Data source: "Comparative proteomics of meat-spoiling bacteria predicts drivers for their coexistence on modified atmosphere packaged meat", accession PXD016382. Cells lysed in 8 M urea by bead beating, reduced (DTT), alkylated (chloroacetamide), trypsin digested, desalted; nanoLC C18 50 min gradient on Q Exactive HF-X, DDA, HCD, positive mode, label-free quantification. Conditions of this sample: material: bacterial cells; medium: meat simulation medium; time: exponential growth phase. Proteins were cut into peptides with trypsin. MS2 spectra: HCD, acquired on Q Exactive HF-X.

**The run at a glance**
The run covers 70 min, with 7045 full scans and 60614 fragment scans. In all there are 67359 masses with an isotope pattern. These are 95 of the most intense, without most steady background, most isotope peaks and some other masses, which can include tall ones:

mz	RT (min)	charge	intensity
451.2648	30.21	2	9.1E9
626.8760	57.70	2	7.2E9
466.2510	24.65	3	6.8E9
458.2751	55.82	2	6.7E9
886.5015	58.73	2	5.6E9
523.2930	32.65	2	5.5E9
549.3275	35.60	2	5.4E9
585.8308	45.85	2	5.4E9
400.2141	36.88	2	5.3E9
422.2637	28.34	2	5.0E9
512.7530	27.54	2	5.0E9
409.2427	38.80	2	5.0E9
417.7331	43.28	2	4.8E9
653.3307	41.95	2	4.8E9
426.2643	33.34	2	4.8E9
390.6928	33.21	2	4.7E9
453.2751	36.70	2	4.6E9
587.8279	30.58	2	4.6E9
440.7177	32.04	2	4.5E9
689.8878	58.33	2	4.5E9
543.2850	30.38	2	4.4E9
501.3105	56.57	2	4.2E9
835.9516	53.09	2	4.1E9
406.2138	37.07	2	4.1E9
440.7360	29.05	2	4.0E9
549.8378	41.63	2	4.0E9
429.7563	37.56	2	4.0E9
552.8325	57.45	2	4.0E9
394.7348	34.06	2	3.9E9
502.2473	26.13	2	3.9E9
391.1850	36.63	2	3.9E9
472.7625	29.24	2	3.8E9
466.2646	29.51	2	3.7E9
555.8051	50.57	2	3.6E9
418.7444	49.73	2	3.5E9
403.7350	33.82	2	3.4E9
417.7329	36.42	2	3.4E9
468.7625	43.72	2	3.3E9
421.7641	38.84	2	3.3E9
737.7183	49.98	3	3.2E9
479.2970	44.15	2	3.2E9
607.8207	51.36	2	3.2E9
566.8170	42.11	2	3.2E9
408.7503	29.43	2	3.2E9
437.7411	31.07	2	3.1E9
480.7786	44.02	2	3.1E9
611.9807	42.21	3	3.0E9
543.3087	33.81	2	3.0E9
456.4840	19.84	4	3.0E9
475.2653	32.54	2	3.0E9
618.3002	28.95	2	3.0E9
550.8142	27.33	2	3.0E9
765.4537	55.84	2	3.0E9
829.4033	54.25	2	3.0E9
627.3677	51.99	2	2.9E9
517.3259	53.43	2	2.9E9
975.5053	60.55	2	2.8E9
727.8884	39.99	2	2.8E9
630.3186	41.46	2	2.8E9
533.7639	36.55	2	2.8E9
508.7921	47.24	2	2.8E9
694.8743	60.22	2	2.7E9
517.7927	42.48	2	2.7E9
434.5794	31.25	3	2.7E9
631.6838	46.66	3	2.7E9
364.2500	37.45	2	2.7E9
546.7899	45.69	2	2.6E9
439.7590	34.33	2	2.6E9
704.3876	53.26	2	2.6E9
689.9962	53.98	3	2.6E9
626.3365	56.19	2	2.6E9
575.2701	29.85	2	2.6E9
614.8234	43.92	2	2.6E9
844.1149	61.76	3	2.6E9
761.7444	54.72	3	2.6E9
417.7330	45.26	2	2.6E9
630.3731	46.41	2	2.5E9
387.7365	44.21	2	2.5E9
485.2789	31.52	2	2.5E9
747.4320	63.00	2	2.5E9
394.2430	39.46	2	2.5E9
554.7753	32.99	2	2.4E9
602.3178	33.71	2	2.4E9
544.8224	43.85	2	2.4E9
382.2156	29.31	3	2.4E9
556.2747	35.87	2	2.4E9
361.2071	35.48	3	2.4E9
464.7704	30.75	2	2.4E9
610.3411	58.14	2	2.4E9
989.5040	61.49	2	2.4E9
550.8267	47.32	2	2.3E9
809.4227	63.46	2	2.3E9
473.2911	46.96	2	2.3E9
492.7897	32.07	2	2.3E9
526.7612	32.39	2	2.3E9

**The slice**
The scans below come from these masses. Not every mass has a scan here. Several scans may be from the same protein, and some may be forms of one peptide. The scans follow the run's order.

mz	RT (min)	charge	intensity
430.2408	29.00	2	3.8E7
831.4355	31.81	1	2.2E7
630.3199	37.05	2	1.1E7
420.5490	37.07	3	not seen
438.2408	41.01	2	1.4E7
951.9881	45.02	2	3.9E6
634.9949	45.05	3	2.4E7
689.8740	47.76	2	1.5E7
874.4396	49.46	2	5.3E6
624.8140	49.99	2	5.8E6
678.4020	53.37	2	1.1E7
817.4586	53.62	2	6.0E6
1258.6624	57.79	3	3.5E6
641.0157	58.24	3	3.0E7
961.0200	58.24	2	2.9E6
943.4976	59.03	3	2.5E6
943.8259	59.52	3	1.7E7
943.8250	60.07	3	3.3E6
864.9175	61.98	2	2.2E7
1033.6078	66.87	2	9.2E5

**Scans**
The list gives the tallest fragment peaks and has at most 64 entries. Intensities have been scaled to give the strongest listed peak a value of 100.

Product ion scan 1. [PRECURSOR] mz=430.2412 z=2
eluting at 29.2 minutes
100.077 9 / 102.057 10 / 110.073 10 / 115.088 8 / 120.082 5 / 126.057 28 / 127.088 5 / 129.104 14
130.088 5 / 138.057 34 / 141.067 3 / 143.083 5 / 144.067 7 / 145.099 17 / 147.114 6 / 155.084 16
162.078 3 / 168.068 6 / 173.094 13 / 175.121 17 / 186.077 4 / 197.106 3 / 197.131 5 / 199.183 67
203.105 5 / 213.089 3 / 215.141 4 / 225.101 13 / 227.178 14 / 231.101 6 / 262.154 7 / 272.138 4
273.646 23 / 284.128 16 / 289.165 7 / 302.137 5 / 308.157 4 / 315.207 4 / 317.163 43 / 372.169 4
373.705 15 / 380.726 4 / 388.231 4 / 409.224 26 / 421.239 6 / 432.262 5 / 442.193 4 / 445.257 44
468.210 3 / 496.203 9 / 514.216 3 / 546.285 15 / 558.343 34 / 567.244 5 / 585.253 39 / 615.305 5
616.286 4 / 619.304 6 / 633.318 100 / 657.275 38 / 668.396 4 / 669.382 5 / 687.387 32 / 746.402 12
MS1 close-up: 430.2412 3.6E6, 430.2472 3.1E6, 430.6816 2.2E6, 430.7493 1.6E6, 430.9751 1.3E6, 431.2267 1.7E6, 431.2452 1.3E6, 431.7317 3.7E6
Suggested sequence: ATELGVNR
Probability: 99%
Peak identities:
y4 445.257
y5 558.343
y6 687.387
y1 175.121
a2 145.099
b2-H2O 155.084
b3-H2O 284.128
b2 173.094
E immonium 102.057
y2 289.165
prec-H2O++ 421.239
b3 302.137
y6-H2O 669.382
y2-NH3 272.138
y3 388.231
Likely interfering peptide: LISHFSR (2+), giving b2 227.178, y2 262.154, y3 409.224, y4 546.285, y5 633.318, y6 746.402

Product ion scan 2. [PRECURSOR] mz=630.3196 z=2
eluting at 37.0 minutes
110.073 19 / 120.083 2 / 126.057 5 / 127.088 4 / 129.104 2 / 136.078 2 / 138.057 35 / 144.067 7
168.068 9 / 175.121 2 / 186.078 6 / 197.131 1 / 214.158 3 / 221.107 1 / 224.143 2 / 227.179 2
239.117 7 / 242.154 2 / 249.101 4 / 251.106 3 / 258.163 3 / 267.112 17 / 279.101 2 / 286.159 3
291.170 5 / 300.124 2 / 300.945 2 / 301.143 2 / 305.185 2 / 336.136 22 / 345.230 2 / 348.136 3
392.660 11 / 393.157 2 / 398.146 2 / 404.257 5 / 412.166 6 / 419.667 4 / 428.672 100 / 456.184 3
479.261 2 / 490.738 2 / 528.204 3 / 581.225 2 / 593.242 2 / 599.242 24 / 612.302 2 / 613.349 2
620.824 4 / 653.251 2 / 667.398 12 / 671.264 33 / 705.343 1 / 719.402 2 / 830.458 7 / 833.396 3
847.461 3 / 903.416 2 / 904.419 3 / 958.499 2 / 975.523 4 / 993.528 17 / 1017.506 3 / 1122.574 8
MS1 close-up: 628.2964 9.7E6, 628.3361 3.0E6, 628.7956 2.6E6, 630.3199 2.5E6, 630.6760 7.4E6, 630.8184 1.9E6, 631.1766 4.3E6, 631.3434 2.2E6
Suggested sequence: HEYYPAGLGPR
Probability: 99%
Peak identities:
H immonium 110.073
y9 993.528
b2 267.112
y7 667.398
y10 1122.574
y8 830.458
a2 239.117
b3-H2O 412.166
b2-H2O 249.101
internal EYY 456.184
b4 593.242
y1 175.121
internal AGL 242.154
Y immonium 136.078
Likely interfering peptide: VWQQESVVSAK (2+), giving b2 286.159, y3 305.185, y4 404.257, y7 719.402, y8 847.461, y9 975.523

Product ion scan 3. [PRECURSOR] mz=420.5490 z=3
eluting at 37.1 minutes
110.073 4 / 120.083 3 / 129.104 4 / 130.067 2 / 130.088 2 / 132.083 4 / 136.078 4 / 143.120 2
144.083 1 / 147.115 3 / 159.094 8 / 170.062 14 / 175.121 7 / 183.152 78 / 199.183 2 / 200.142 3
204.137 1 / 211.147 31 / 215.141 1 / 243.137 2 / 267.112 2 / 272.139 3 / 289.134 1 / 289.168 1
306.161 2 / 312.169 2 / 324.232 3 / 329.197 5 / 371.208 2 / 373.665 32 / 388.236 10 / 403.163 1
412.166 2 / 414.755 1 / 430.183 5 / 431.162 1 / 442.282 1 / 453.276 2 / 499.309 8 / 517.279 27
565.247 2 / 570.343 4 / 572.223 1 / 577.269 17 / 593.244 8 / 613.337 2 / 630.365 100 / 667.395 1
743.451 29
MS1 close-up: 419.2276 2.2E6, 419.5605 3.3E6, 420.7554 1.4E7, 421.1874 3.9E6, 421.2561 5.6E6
Same neutral mass as scan 2, at another charge and at about the same time. Shared peaks include that scan's b2, b4, y1 and y7.
Suggested sequence: HEYYPAGLGPR
Probability: 90%
Peak identities:
b4 593.244
y5 499.309
y1 175.121
y3 329.197
y6 570.343
H immonium 110.073
Y immonium 136.078
b3-H2O 412.166
b2 267.112
y3-NH3 312.169
a4 565.247
y4 442.282
y7 667.395

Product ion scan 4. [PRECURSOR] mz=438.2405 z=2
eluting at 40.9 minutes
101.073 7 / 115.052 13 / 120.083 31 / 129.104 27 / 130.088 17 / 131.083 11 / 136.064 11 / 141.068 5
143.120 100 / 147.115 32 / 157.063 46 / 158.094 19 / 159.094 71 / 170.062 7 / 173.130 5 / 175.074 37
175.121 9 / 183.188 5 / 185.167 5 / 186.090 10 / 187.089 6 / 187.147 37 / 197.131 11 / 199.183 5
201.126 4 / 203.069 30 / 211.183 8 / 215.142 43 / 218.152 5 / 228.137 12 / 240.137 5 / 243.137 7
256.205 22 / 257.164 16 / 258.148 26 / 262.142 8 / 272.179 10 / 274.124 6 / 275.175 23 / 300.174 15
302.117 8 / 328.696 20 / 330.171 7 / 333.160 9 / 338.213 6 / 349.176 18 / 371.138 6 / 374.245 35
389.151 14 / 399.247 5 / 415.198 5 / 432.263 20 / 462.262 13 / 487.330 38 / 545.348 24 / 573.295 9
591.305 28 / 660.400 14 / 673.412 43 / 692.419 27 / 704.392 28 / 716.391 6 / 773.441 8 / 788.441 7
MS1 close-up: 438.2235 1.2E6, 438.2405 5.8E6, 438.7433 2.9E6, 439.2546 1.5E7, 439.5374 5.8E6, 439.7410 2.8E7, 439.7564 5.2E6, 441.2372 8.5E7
Suggested sequence: SDWLVQK
Probability: 99%
Peak identities:
W immonium 159.094
y5 673.412
y4 487.330
a2 175.074
y3 374.245
y1 147.115
b2 203.069
y1-H2O 129.104
y2-NH3 258.148
y2 275.175
y5-NH3++ 328.696
y1-NH3 130.088
y2-H2O 257.164
b3 389.151
Q immonium 101.073
y6 788.441
b3-H2O 371.138
internal WLV 399.247

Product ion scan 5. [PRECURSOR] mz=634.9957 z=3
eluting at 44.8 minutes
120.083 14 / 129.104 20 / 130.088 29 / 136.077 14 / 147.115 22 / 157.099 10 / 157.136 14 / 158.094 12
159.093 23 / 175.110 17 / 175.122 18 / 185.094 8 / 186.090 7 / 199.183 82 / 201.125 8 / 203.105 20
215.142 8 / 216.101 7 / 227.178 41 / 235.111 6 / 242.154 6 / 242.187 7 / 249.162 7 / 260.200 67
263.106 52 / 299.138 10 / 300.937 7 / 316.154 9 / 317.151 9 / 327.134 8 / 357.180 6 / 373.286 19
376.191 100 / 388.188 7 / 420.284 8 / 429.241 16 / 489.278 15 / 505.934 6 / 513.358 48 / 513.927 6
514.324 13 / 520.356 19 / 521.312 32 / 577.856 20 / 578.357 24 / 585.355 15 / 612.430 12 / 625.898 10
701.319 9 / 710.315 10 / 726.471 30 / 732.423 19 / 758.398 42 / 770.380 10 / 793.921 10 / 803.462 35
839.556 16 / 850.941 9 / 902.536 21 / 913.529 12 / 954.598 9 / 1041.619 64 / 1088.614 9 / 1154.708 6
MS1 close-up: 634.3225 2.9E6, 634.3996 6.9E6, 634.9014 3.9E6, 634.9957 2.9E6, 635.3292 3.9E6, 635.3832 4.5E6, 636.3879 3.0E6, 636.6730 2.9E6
Suggested sequence: TTNAPDNTWVAFAPNKR
Probability: 99%
Peak identities:
y13++ 758.398
y7 803.462
W immonium 159.093
y8 902.536
b2 203.105
y6 732.423
y1 175.122
a2 175.110
y5 585.355
F immonium 120.083
y4 514.324
y1-NH3 158.094
y14++ 793.921
b3-H2O 299.138
y9 1088.614
y15++ 850.941
b3 317.151
internal PDN 327.134
b2-H2O 185.094
b4 388.188
Likely interfering peptide: ILSDLNVPLKR (2+), giving b2 227.178, b4 429.241, y4 513.358, y5 612.430, y6 726.471, y7 839.556, y9 1041.619, y10 1154.708

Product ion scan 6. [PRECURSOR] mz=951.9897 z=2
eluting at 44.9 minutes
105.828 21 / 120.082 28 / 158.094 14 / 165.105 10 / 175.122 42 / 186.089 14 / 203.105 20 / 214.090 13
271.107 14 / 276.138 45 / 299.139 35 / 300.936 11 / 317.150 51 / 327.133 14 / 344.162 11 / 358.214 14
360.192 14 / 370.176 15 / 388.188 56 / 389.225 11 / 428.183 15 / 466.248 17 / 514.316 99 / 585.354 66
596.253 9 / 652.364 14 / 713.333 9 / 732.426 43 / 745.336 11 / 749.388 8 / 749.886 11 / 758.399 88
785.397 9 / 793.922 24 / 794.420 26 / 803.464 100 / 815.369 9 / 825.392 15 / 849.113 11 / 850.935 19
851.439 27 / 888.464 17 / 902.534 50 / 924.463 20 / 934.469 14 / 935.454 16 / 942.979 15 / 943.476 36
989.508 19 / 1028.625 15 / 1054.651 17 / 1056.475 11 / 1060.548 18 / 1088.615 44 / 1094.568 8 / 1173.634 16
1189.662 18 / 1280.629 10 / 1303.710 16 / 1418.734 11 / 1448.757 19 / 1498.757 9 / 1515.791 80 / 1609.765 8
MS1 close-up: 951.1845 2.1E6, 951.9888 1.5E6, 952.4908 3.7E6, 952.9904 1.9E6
The same neutral mass as scan 5, in a different charge state and at about the same time. Recurring here: scan 5's y5, y6, y7, y8, y9, y13++, y14++ and y15++.
Suggested sequence: TTNAPDNTWVAFAPNKR
Probability: 99%
Peak identities:
y7 803.464
y4 514.316
y13++ 758.399
y13 1515.791
y5 585.354
b4 388.188
b3 317.150
y8 902.534
y9 1088.615
y6 732.426
y1 175.122
prec-NH3++ 943.476
b3-H2O 299.139
F immonium 120.082
y15++ M+1 851.439
y14++ M+1 794.420
y14++ 793.922
b2 203.105
y15++ 850.935
y10 1189.662
y11 1303.710
prec-H2O++ 942.979
internal PDNT 428.183
b4-H2O 370.176
a4 360.192
y11++ 652.364
internal PDN 327.133
y1-NH3 158.094
internal NA 186.089
internal VAFA 389.225
y13-NH3++ 749.886
y12 1418.734
internal PDNTWV 713.333
y13-NH3 1498.757
b8 815.369
y13-H2O++ 749.388

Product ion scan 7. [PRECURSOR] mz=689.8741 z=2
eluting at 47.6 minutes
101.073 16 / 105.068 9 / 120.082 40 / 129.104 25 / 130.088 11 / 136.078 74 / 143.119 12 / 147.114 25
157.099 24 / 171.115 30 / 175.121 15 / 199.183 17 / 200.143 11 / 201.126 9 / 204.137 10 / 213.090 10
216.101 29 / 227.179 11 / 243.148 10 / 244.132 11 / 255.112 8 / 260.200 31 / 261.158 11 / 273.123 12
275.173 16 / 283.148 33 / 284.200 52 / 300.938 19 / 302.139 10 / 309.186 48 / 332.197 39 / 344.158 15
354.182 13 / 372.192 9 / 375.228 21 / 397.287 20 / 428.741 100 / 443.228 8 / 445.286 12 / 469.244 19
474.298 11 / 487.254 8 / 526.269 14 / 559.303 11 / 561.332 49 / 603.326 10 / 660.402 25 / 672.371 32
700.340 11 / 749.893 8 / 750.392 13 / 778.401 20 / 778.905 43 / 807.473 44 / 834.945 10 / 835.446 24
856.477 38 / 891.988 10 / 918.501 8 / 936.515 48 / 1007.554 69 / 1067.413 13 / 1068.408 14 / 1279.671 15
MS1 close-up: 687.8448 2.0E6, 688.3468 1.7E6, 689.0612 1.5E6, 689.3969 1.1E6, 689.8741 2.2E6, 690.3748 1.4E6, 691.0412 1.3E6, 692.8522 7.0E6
Suggested sequence: VGSQAEFVSVDLK
Probability: 99%
Peak identities:
y9 1007.554
y5 561.332
y8 936.515
y7 807.473
F immonium 120.082
y2 260.200
y1 147.114
y6 660.402
a2 129.104
b2 157.099
y3 375.228
Q immonium 101.073
y12 1279.671
internal GSQA 344.158
b4-H2O 354.182
internal GSQ 273.123
b3 244.132
y4 474.298
y1-NH3 130.088
y10-H2O++ 559.303
internal SVD 302.139
b4 372.192
internal GSQ-H2O 255.112
y8-H2O 918.501
b5 443.228

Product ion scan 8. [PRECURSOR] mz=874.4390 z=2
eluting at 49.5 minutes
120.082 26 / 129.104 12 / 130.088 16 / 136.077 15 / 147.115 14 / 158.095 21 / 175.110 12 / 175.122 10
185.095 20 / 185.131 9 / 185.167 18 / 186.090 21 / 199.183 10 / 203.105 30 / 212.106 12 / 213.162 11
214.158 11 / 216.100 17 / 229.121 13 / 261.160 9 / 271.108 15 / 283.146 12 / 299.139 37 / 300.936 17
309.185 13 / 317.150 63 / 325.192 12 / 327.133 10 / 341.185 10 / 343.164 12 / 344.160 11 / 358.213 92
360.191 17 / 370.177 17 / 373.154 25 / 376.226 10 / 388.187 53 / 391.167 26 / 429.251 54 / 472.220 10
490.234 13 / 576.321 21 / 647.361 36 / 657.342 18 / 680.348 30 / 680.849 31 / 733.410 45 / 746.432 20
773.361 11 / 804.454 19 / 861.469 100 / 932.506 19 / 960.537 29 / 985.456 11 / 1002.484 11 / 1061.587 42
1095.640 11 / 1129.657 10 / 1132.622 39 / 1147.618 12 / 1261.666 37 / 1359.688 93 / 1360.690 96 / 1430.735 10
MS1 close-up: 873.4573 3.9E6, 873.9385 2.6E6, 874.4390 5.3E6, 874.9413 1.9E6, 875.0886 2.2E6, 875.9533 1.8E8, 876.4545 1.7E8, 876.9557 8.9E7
Suggested sequence: TTNAPDNTWVAFAPNK via the M+1 peak
Probability: 99%
Peak identities:
y12 M+1 1360.690
y12 1359.688
y3 358.213
b3 317.150
y4 429.251
b4 388.187
b3-H2O 299.139
y6 647.361
y12++ M+1 680.849
b2 203.105
y12++ 680.348
F immonium 120.082
y5 576.321
internal NA 186.090
internal NA-CO 158.095
b2-H2O 185.095
y7 746.432
y8 932.506
a4 360.191
b4-H2O 370.177
internal TN 216.100
y1-NH3 130.088
y1 147.115
y1-H2O 129.104
a2 175.110
internal NAP 283.146
internal PN 212.106
y3-NH3 341.185
y13 1430.735
internal PDN 327.133
y2 261.160

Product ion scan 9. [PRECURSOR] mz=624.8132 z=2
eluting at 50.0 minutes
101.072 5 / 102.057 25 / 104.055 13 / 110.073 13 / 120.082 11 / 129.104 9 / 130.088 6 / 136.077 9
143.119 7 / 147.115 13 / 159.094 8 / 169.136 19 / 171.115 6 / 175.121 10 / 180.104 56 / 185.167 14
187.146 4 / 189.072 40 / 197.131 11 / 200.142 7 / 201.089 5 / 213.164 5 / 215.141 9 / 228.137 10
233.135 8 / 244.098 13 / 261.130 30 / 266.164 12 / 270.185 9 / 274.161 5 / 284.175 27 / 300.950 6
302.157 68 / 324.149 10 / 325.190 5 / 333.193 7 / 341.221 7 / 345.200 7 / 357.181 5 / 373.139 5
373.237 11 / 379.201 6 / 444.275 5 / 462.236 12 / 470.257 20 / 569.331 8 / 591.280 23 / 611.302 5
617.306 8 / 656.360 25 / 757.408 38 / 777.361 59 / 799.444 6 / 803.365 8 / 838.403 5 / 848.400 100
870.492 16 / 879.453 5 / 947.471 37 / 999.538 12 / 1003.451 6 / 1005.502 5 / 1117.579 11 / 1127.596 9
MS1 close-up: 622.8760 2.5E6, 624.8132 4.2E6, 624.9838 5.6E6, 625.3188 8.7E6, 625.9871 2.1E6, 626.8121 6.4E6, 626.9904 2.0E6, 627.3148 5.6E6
Suggested sequence: MGLVAWEESAR
Probability: 99%
Peak identities:
y7 848.400
b3 302.157
y6 777.361
b2 189.072
y8 947.471
E immonium 102.057
y5 591.280
internal LV-CO 185.167
M immonium 104.055
y4 462.236
y10 1117.579
y1 175.121
internal GLV 270.185
W immonium 159.094
internal GL-CO 143.119
internal GLVA 341.221
y3 333.193
internal GL 171.115
internal LV 213.164
a3 274.161

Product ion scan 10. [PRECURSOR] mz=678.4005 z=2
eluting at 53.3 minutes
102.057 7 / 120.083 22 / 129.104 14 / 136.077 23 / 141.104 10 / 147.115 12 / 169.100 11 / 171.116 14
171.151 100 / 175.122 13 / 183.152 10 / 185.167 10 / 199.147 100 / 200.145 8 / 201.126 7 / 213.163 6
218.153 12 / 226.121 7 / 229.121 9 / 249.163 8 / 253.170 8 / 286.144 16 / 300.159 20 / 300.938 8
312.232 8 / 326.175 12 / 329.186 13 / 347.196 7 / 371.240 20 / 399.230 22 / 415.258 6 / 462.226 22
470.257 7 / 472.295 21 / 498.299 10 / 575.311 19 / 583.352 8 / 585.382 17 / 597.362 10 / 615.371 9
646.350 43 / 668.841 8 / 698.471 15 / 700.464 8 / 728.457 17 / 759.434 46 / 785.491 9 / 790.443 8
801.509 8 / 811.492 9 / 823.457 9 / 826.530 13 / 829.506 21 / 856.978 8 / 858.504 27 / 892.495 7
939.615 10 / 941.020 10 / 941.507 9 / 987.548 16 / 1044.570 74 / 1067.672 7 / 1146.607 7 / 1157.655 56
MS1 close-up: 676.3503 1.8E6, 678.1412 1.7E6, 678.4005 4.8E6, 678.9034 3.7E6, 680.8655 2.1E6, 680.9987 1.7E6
Suggested sequence: VVIGEVIAIDEAK
Probability: 99%
Peak identities:
a2 171.151
b2 199.147
y10 1044.570
y11 1157.655
y7 759.434
y6 646.350
y8 858.504
y4 462.226
internal VIGE 399.230
internal IGE 300.159
y5 575.311
internal GEV 286.144
y9 987.548
internal IG 171.116
y1-H2O 129.104
y3-H2O 329.186
y1 147.115
y2 218.153
b6 597.362
b5 498.299
internal VI-CO 185.167
internal EV 229.121
b3 312.232
y3 347.196
y2-NH3 201.126
E immonium 102.057
internal VI 213.163

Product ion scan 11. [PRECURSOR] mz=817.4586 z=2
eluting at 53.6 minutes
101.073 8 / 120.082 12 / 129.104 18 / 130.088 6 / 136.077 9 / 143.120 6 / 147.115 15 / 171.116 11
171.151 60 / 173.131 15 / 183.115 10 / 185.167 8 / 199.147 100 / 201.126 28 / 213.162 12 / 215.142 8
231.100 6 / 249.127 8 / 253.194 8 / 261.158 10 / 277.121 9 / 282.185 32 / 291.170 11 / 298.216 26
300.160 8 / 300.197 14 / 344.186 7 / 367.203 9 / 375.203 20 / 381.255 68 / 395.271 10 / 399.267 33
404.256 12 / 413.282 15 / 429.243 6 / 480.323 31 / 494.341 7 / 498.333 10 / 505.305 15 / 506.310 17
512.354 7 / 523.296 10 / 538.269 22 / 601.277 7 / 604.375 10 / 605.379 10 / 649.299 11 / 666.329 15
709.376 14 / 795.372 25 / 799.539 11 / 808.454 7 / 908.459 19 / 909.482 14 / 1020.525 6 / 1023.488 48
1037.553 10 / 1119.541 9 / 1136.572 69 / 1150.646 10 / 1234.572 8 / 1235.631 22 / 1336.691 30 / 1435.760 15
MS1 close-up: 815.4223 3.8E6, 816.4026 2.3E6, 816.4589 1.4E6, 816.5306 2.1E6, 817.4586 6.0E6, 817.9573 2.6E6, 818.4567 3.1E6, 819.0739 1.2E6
Suggested sequence: VVVTVLDIEQYNNK
Probability: 99%
Peak identities:
b2 199.147
y9 1136.572
b4-H2O 381.255
a2 171.151
y8 1023.488
b4 399.267
internal VVT-H2O 282.185
b5-H2O 480.323
y11 1336.691
internal VT 201.126
b3 298.216
y6 795.372
y10 1235.631
y4 538.269
y3 375.203
y7 908.459
y1-H2O 129.104
internal VT-CO 173.131
y5 666.329
y12 1435.760
y1 147.115
internal VTVL 413.282
y12-H2O++ 709.376
internal VVT 300.197
internal VL 213.162
y5-NH3 649.299
b5 498.333
internal VT-H2O 183.115
y2 261.158
Y immonium 136.077
y9-NH3 1119.541
internal VL-CO 185.167
Q immonium 101.073
prec-H2O++ 808.454
y1-NH3 130.088
Likely interfering peptide: DKIEEATNGNQVIQTVWGVGYK (3+), giving y3 367.203, y5 523.296, y9 1037.553, y10 1150.646

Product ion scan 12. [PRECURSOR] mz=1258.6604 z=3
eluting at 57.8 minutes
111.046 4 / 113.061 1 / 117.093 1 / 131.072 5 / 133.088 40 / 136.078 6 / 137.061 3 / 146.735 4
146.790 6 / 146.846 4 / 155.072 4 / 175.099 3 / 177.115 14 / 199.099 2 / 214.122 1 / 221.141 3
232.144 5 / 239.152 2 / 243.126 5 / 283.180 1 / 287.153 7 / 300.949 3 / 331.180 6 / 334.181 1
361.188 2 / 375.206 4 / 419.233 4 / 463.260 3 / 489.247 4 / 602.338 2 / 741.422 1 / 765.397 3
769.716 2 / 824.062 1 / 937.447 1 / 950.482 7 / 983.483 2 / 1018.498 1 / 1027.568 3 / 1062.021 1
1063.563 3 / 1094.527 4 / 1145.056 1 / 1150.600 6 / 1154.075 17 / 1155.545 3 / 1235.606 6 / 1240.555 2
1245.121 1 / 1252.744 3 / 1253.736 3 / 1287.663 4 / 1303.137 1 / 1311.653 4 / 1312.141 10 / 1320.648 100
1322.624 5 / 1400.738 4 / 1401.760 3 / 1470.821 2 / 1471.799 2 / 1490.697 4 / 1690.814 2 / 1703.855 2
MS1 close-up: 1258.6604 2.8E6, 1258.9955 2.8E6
Suggested sequence: unidentified

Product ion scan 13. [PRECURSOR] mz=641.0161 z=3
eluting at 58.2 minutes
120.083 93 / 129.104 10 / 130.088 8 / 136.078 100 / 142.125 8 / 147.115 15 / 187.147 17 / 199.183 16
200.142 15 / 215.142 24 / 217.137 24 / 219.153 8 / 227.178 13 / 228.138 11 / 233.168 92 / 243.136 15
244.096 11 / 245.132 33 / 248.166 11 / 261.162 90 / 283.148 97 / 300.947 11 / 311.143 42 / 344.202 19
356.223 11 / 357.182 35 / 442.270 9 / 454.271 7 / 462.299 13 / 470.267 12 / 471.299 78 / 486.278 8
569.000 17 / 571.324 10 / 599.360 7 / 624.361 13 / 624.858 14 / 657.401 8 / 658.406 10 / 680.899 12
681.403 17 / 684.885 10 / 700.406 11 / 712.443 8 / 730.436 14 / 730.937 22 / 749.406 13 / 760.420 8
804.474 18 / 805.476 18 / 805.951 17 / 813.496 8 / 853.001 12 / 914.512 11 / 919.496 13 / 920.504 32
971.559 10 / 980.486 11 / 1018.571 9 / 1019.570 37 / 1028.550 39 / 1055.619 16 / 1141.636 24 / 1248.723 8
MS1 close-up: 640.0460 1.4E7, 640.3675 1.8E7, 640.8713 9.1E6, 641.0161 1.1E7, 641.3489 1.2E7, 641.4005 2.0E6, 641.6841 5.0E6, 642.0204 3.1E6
Suggested sequence: YFLENLINSDHITLTK
Probability: 99%
Peak identities:
Y immonium 136.078
a2 283.148
F immonium 120.083
b2 311.143
y9 1028.550
internal LEN 357.182
y10 1141.636
y14++ 805.951
y1 147.115
y13++ 749.406
y4 462.299
internal LENL 470.267
y2 248.166
y8 914.512
y1-H2O 129.104
y12++ 684.885
y10++ 571.324
y1-NH3 130.088
y6 712.443
Likely interfering peptide: LFVDFSVPLNK (2+), giving b2 261.162, y4 471.299, y6 657.401, y7 804.474, y8 919.496, b9 1018.571

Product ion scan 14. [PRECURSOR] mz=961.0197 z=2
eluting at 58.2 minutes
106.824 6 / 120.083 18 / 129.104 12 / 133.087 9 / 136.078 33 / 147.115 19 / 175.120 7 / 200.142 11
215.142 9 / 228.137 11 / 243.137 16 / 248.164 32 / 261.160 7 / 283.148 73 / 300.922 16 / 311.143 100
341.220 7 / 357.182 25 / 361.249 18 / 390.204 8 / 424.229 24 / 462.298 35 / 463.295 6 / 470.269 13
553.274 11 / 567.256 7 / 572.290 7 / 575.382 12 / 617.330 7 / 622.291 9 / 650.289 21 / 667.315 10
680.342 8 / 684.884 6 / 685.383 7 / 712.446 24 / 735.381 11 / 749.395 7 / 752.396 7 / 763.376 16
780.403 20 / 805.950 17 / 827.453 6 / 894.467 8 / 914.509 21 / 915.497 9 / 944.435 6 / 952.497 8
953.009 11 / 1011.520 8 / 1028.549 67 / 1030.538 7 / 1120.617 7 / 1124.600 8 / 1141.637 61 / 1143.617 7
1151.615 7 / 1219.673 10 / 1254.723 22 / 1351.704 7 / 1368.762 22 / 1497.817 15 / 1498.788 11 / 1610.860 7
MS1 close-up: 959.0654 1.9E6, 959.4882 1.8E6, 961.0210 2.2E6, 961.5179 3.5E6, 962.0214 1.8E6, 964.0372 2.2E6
The same neutral mass as scan 13, in a different charge state and at about the same time. Shared peaks include scan 13's y2, y4, y6, y8, y9, y10, y12++ and y14++.
Suggested sequence: YFLENLINSDHITLTK
Probability: 99%
Peak identities:
b2 311.143
a2 283.148
y9 1028.549
y10 1141.637
y4 462.298
Y immonium 136.078
y2 248.164
internal LEN 357.182
y6 712.446
b3 424.229
y12 1368.762
y11 1254.723
b5-NH3 650.289
y8 914.509
b6 780.403
y1 147.115
y3 361.249
F immonium 120.083
y14++ 805.950
internal LE 243.137
b6-NH3 763.376
y13 1497.817
internal LENL 470.269
y1-H2O 129.104
y5 575.382
internal NL 228.137
b4 553.274
internal NL-CO 200.142
b5 667.315
internal IT 215.142
y9-NH3 1011.520
internal FLE 390.204
y10-NH3 1124.600
prec-NH3++ 952.497
internal NLI 341.220
y12++ M+1 685.383
y12++ 684.884

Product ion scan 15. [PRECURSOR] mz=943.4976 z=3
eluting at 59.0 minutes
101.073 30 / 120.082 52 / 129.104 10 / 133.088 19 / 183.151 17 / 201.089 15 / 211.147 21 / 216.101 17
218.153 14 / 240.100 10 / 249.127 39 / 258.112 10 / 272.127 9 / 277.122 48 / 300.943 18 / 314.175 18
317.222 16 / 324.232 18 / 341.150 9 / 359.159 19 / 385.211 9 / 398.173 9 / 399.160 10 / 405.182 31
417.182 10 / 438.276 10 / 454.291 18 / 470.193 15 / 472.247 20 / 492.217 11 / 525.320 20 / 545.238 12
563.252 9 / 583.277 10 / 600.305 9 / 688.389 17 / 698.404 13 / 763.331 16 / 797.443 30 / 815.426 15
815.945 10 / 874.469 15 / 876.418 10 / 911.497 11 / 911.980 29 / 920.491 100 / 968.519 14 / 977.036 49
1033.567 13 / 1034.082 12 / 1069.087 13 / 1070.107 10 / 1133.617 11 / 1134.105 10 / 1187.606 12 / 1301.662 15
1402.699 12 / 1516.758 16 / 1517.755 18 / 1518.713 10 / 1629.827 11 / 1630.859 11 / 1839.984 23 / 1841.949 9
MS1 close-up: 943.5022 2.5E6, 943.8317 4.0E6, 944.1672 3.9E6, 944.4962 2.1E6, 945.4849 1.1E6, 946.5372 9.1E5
Suggested sequence: FEQSAEAILPILNTNGQQWYAHVAK
Probability: 99%
Peak identities:
y16++ 920.491
F immonium 120.082
y17++ 977.036
b2 277.122
a2 249.127
b3 405.182
Q immonium 101.073
y16-NH3++ 911.980
y16 1839.984
internal LP 211.147
y5 525.320
internal SAEA 359.159
internal EAI 314.175
y13 M+1 1517.755
y4 454.291
internal ILP 324.232
internal QS 216.101
y6 688.389
internal LP-CO 183.151
b7 763.331
y13 1516.758
y3 317.222
internal AE 201.089
y14++ 815.426
y7 874.469
y11 1301.662
y2 218.153
y17-NH3++ 968.519
y19++ 1069.087
y18++ 1033.567
y10 1187.606
b5-H2O 545.238
y12 1402.699
y14 1629.827
y20++ 1133.617
y16-H2O++ 911.497
b4 492.217
internal EQ 258.112
b8 876.418
internal PILN 438.276
y1-H2O 129.104
internal EQ-H2O 240.100
b5 563.252
internal AEA 272.127
internal AEAI 385.211

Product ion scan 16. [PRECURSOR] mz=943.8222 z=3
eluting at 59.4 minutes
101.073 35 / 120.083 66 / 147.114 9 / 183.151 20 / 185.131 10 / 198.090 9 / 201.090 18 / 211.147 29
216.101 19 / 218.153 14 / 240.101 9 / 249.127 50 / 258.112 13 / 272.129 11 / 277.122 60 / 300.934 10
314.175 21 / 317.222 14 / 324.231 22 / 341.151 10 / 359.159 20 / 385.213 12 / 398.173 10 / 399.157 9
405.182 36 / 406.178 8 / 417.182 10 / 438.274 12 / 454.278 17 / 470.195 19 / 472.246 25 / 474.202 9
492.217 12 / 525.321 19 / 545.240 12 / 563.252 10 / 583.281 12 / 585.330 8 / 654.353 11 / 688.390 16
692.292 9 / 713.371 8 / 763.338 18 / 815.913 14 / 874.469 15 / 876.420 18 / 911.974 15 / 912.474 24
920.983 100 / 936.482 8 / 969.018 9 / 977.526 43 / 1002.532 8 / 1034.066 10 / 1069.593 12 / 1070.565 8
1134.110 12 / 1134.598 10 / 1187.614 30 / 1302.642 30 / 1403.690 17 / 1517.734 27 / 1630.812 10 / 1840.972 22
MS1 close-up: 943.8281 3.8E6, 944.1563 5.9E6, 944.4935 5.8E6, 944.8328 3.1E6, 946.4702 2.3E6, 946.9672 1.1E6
Compared with scan 15, this peptide measures about 0.97 Da heavier. Shared peaks include that scan's b7, b8, y2, y3, y5, y6, y7 and y10. Moved by the same mass, divided by the ion's charge: scan 15's y11 to 1302.642, y12 to 1403.690, y13 to 1517.734, y14 to 1630.812, y14++ to 815.913.
Suggested sequence: FEQSAEAILPILNTN[Deamidated]GQQWYAHVAK
Probability: 99%
Peak identities:
y16++ 920.983
F immonium 120.083
b2 277.122
a2 249.127
y17++ 977.526
b3 405.182
Q immonium 101.073
y10 1187.614
y11 1302.642
internal LP 211.147
y13 1517.734
y16-NH3++ 912.474
internal ILP 324.231
y16 1840.972
internal EAI 314.175
internal LP-CO 183.151
internal SAEA 359.159
y5 525.321
internal QS 216.101
b8 876.420
internal AE 201.090
b7 763.338
y4 454.278
y12 1403.690
y6 688.390
y16-H2O++ 911.974
y7 874.469
y2 218.153
y14++ 815.913
y3 317.222
internal EQ 258.112
internal AEAI 385.213
b5-H2O 545.240
y19++ 1069.593
internal PILN 438.274
y20++ 1134.110
b4 492.217
internal AEA 272.129
internal PILNTN[Deamidated] 654.353
y14 1630.812
y18++ 1034.066
internal AI 185.131
b5 563.252
internal QS-H2O 198.090
y1 147.114
y17-NH3++ 969.018
b4-H2O 474.202
internal EQ-H2O 240.101
b6 692.292
y8 1002.532

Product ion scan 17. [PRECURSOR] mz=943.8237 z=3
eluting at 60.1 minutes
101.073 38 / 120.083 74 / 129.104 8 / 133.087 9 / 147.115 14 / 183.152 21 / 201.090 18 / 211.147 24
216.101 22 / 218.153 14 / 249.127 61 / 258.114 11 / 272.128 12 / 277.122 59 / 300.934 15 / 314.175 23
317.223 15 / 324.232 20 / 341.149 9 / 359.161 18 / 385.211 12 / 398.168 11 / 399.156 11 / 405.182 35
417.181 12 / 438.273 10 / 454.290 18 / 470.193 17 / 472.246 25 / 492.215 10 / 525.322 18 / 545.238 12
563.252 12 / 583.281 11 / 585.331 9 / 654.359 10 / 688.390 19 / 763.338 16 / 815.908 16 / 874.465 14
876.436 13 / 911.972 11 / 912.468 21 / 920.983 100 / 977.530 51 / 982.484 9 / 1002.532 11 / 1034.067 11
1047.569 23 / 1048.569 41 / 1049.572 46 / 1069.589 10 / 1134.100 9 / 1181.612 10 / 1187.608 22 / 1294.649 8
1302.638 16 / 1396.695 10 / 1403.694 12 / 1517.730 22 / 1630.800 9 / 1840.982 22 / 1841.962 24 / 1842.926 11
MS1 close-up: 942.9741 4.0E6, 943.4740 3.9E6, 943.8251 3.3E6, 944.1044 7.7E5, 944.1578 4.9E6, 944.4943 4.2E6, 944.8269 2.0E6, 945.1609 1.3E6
Same precursor as scan 16. Shared peaks include scan 16's y13, y14, y14++, y16++, y17++, y18++, y19++ and y20++.
Suggested sequence: FEQSAEAILPILNTN[Deamidated]GQQWYAHVAK
Probability: 99%
Peak identities:
y16++ 920.983
F immonium 120.083
a2 249.127
b2 277.122
y17++ 977.530
Q immonium 101.073
b3 405.182
internal LP 211.147
internal EAI 314.175
internal QS 216.101
y13 1517.730
y10 1187.608
y16-NH3++ 912.468
internal LP-CO 183.152
internal ILP 324.232
y6 688.390
y4 454.290
internal AE 201.090
internal SAEA 359.161
y5 525.322
y11 1302.638
b7 763.338
y14++ 815.908
y3 317.223
y7 874.465
y2 218.153
y1 147.115
internal AEA 272.128
internal AEAI 385.211
b5 563.252
y12 1403.694
b5-H2O 545.238
y16-H2O++ 911.972
y8 1002.532
y18++ 1034.067
b4 492.215
internal PILNTN[Deamidated] 654.359
y19++ 1069.589
y20++ 1134.100
y14 1630.800
y1-H2O 129.104

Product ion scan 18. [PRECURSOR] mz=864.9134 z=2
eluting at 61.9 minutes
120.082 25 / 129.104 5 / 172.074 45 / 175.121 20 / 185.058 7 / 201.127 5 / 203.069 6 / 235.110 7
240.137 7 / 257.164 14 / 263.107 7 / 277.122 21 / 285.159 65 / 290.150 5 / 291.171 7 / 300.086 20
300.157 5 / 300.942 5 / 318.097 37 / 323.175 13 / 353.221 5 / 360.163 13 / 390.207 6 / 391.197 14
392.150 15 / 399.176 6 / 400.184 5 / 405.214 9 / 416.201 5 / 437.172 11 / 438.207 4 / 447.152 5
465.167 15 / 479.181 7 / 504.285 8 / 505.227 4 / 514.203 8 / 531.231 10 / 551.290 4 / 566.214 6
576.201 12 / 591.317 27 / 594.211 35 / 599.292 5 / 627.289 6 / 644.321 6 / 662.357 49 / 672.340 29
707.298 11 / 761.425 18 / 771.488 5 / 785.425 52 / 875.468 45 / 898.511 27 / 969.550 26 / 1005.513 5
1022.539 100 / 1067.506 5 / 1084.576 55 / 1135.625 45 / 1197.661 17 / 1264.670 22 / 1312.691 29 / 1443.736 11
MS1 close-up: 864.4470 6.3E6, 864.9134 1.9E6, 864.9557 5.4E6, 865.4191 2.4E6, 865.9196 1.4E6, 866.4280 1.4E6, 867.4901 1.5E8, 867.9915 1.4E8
Suggested sequence: DSDFEIFNVASLTDR
Probability: 90%
Peak identities:
y9 1022.539
internal NVA 285.159
y6 662.357
y8 875.468
y10 1135.625
b3 318.097
b5 594.211
y5 591.317
F immonium 120.082
y11 1264.670
internal FE 277.122
y1 175.121
b3-H2O 300.086
y7 761.425
b4 465.167
internal DFE 392.150
y3 391.197
b5-H2O 576.201
a4 437.172
b6 707.298
y4 504.285
b2-H2O 185.058
internal DF-CO 235.110
internal DF 263.107
internal SDFE 479.181
a5 566.214
b2 203.069
internal FEI 390.207
y2 290.150
y9-NH3 1005.513
b4-H2O 447.152
internal SL 201.127

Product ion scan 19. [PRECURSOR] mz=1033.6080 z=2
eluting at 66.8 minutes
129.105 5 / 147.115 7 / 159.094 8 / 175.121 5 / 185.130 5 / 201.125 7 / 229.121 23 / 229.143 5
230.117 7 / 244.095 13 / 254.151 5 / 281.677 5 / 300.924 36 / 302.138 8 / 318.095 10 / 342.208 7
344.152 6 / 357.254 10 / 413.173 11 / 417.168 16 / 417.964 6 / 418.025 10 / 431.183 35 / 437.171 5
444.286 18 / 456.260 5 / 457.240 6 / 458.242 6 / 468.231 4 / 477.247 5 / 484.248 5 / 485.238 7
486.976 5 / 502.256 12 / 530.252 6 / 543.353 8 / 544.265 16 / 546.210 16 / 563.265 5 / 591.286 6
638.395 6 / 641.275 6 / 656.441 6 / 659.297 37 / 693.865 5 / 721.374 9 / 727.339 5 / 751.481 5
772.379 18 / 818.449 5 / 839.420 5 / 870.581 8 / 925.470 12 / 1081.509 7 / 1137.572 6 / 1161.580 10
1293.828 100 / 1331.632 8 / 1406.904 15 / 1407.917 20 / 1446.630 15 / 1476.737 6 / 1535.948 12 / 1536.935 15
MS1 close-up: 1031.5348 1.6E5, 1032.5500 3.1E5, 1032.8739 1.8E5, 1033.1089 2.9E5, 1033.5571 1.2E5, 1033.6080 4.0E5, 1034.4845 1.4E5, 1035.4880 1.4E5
Suggested sequence: LDSDVELPLNVTIIVSPLK via the M+1 peak
Probability: 99%
Peak identities:
y12 1293.828
b6 659.297
b4 431.183
b2 229.121
y13 M+1 1407.917
b7 772.379
y4 444.286
internal DSDV 417.168
y13 1406.904
a5 502.256
y14 1535.948
b4-H2O 413.173
internal DSD 318.095
y3 357.254
internal SDV 302.138
y5 543.353
y8 870.581
y1 147.115
a2 201.125
internal VEL 342.208
b5 530.252
internal PLNVTI 638.395
y6 656.441
internal DVE 344.152
y1-H2O 129.105

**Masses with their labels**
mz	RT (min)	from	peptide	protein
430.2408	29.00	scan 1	ATELGVNR	Ribosomal RNA small subunit methyltransferase E (A0A9Q3SWY0)
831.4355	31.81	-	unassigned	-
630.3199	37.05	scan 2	HEYYPAGLGPR	Ribosomal RNA small subunit methyltransferase E (A0A9Q3SWY0)
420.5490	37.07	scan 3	HEYYPAGLGPR	Ribosomal RNA small subunit methyltransferase E (A0A9Q3SWY0)
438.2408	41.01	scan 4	SDWLVQK	Ribosomal RNA small subunit methyltransferase E (A0A9Q3SWY0)
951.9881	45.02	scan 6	TTNAPDNTWVAFAPNKR	UPF0637 protein C122C_1391 (A0A9Q3XSE0)
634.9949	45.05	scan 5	TTNAPDNTWVAFAPNKR	UPF0637 protein C122C_1391 (A0A9Q3XSE0)
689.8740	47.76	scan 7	VGSQAEFVSVDLK	Ribosomal RNA small subunit methyltransferase E (A0A9Q3SWY0)
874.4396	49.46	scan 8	TTNAPDNTWVAFAPNK via the M+1 peak	UPF0637 protein C122C_1391 (A0A9Q3XSE0)
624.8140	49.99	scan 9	MGLVAWEESAR	Ribosomal RNA small subunit methyltransferase E (A0A9Q3SWY0)
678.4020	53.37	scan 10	VVIGEVIAIDEAK	Ribosomal RNA small subunit methyltransferase E (A0A9Q3SWY0)
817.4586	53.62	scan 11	VVVTVLDIEQYNNK	General stress protein 13 (A0ABM9V3T2)
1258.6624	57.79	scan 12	unassigned	-
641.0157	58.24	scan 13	YFLENLINSDHITLTK	Ribosomal RNA small subunit methyltransferase E (A0A9Q3SWY0)
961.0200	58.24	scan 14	YFLENLINSDHITLTK	Ribosomal RNA small subunit methyltransferase E (A0A9Q3SWY0)
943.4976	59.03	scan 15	FEQSAEAILPILNTNGQQWYAHVAK	UPF0637 protein C122C_1391 (A0A9Q3XSE0)
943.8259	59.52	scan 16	FEQSAEAILPILNTN[Deamidated]GQQWYAHVAK	UPF0637 protein C122C_1391 (A0A9Q3XSE0)
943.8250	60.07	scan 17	FEQSAEAILPILNTN[Deamidated]GQQWYAHVAK	UPF0637 protein C122C_1391 (A0A9Q3XSE0)
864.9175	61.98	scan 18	DSDFEIFNVASLTDR	UPF0637 protein C122C_1391 (A0A9Q3XSE0)
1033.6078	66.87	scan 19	LDSDVELPLNVTIIVSPLK via the M+1 peak	Ribosomal RNA small subunit methyltransferase E (A0A9Q3SWY0)

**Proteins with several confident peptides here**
- Scans 1, 2, 3, 4, 7, 9, 10, 13, 14 and 19: 8 peptides of Ribosomal RNA small subunit methyltransferase E (C122C_1222, A0A9Q3SWY0). These scans cover residues 4-19, 35-60, 69-87, 91-105, 163-173 and 214-224 of its 247 residues.
- Scans 5, 6, 8, 15, 16, 17 and 18: 4 peptides of UPF0637 protein C122C_1391 (C122C_1391, A0A9Q3XSE0). These scans cover residues 4-18, 30-54 and 59-75 of its 199 residues.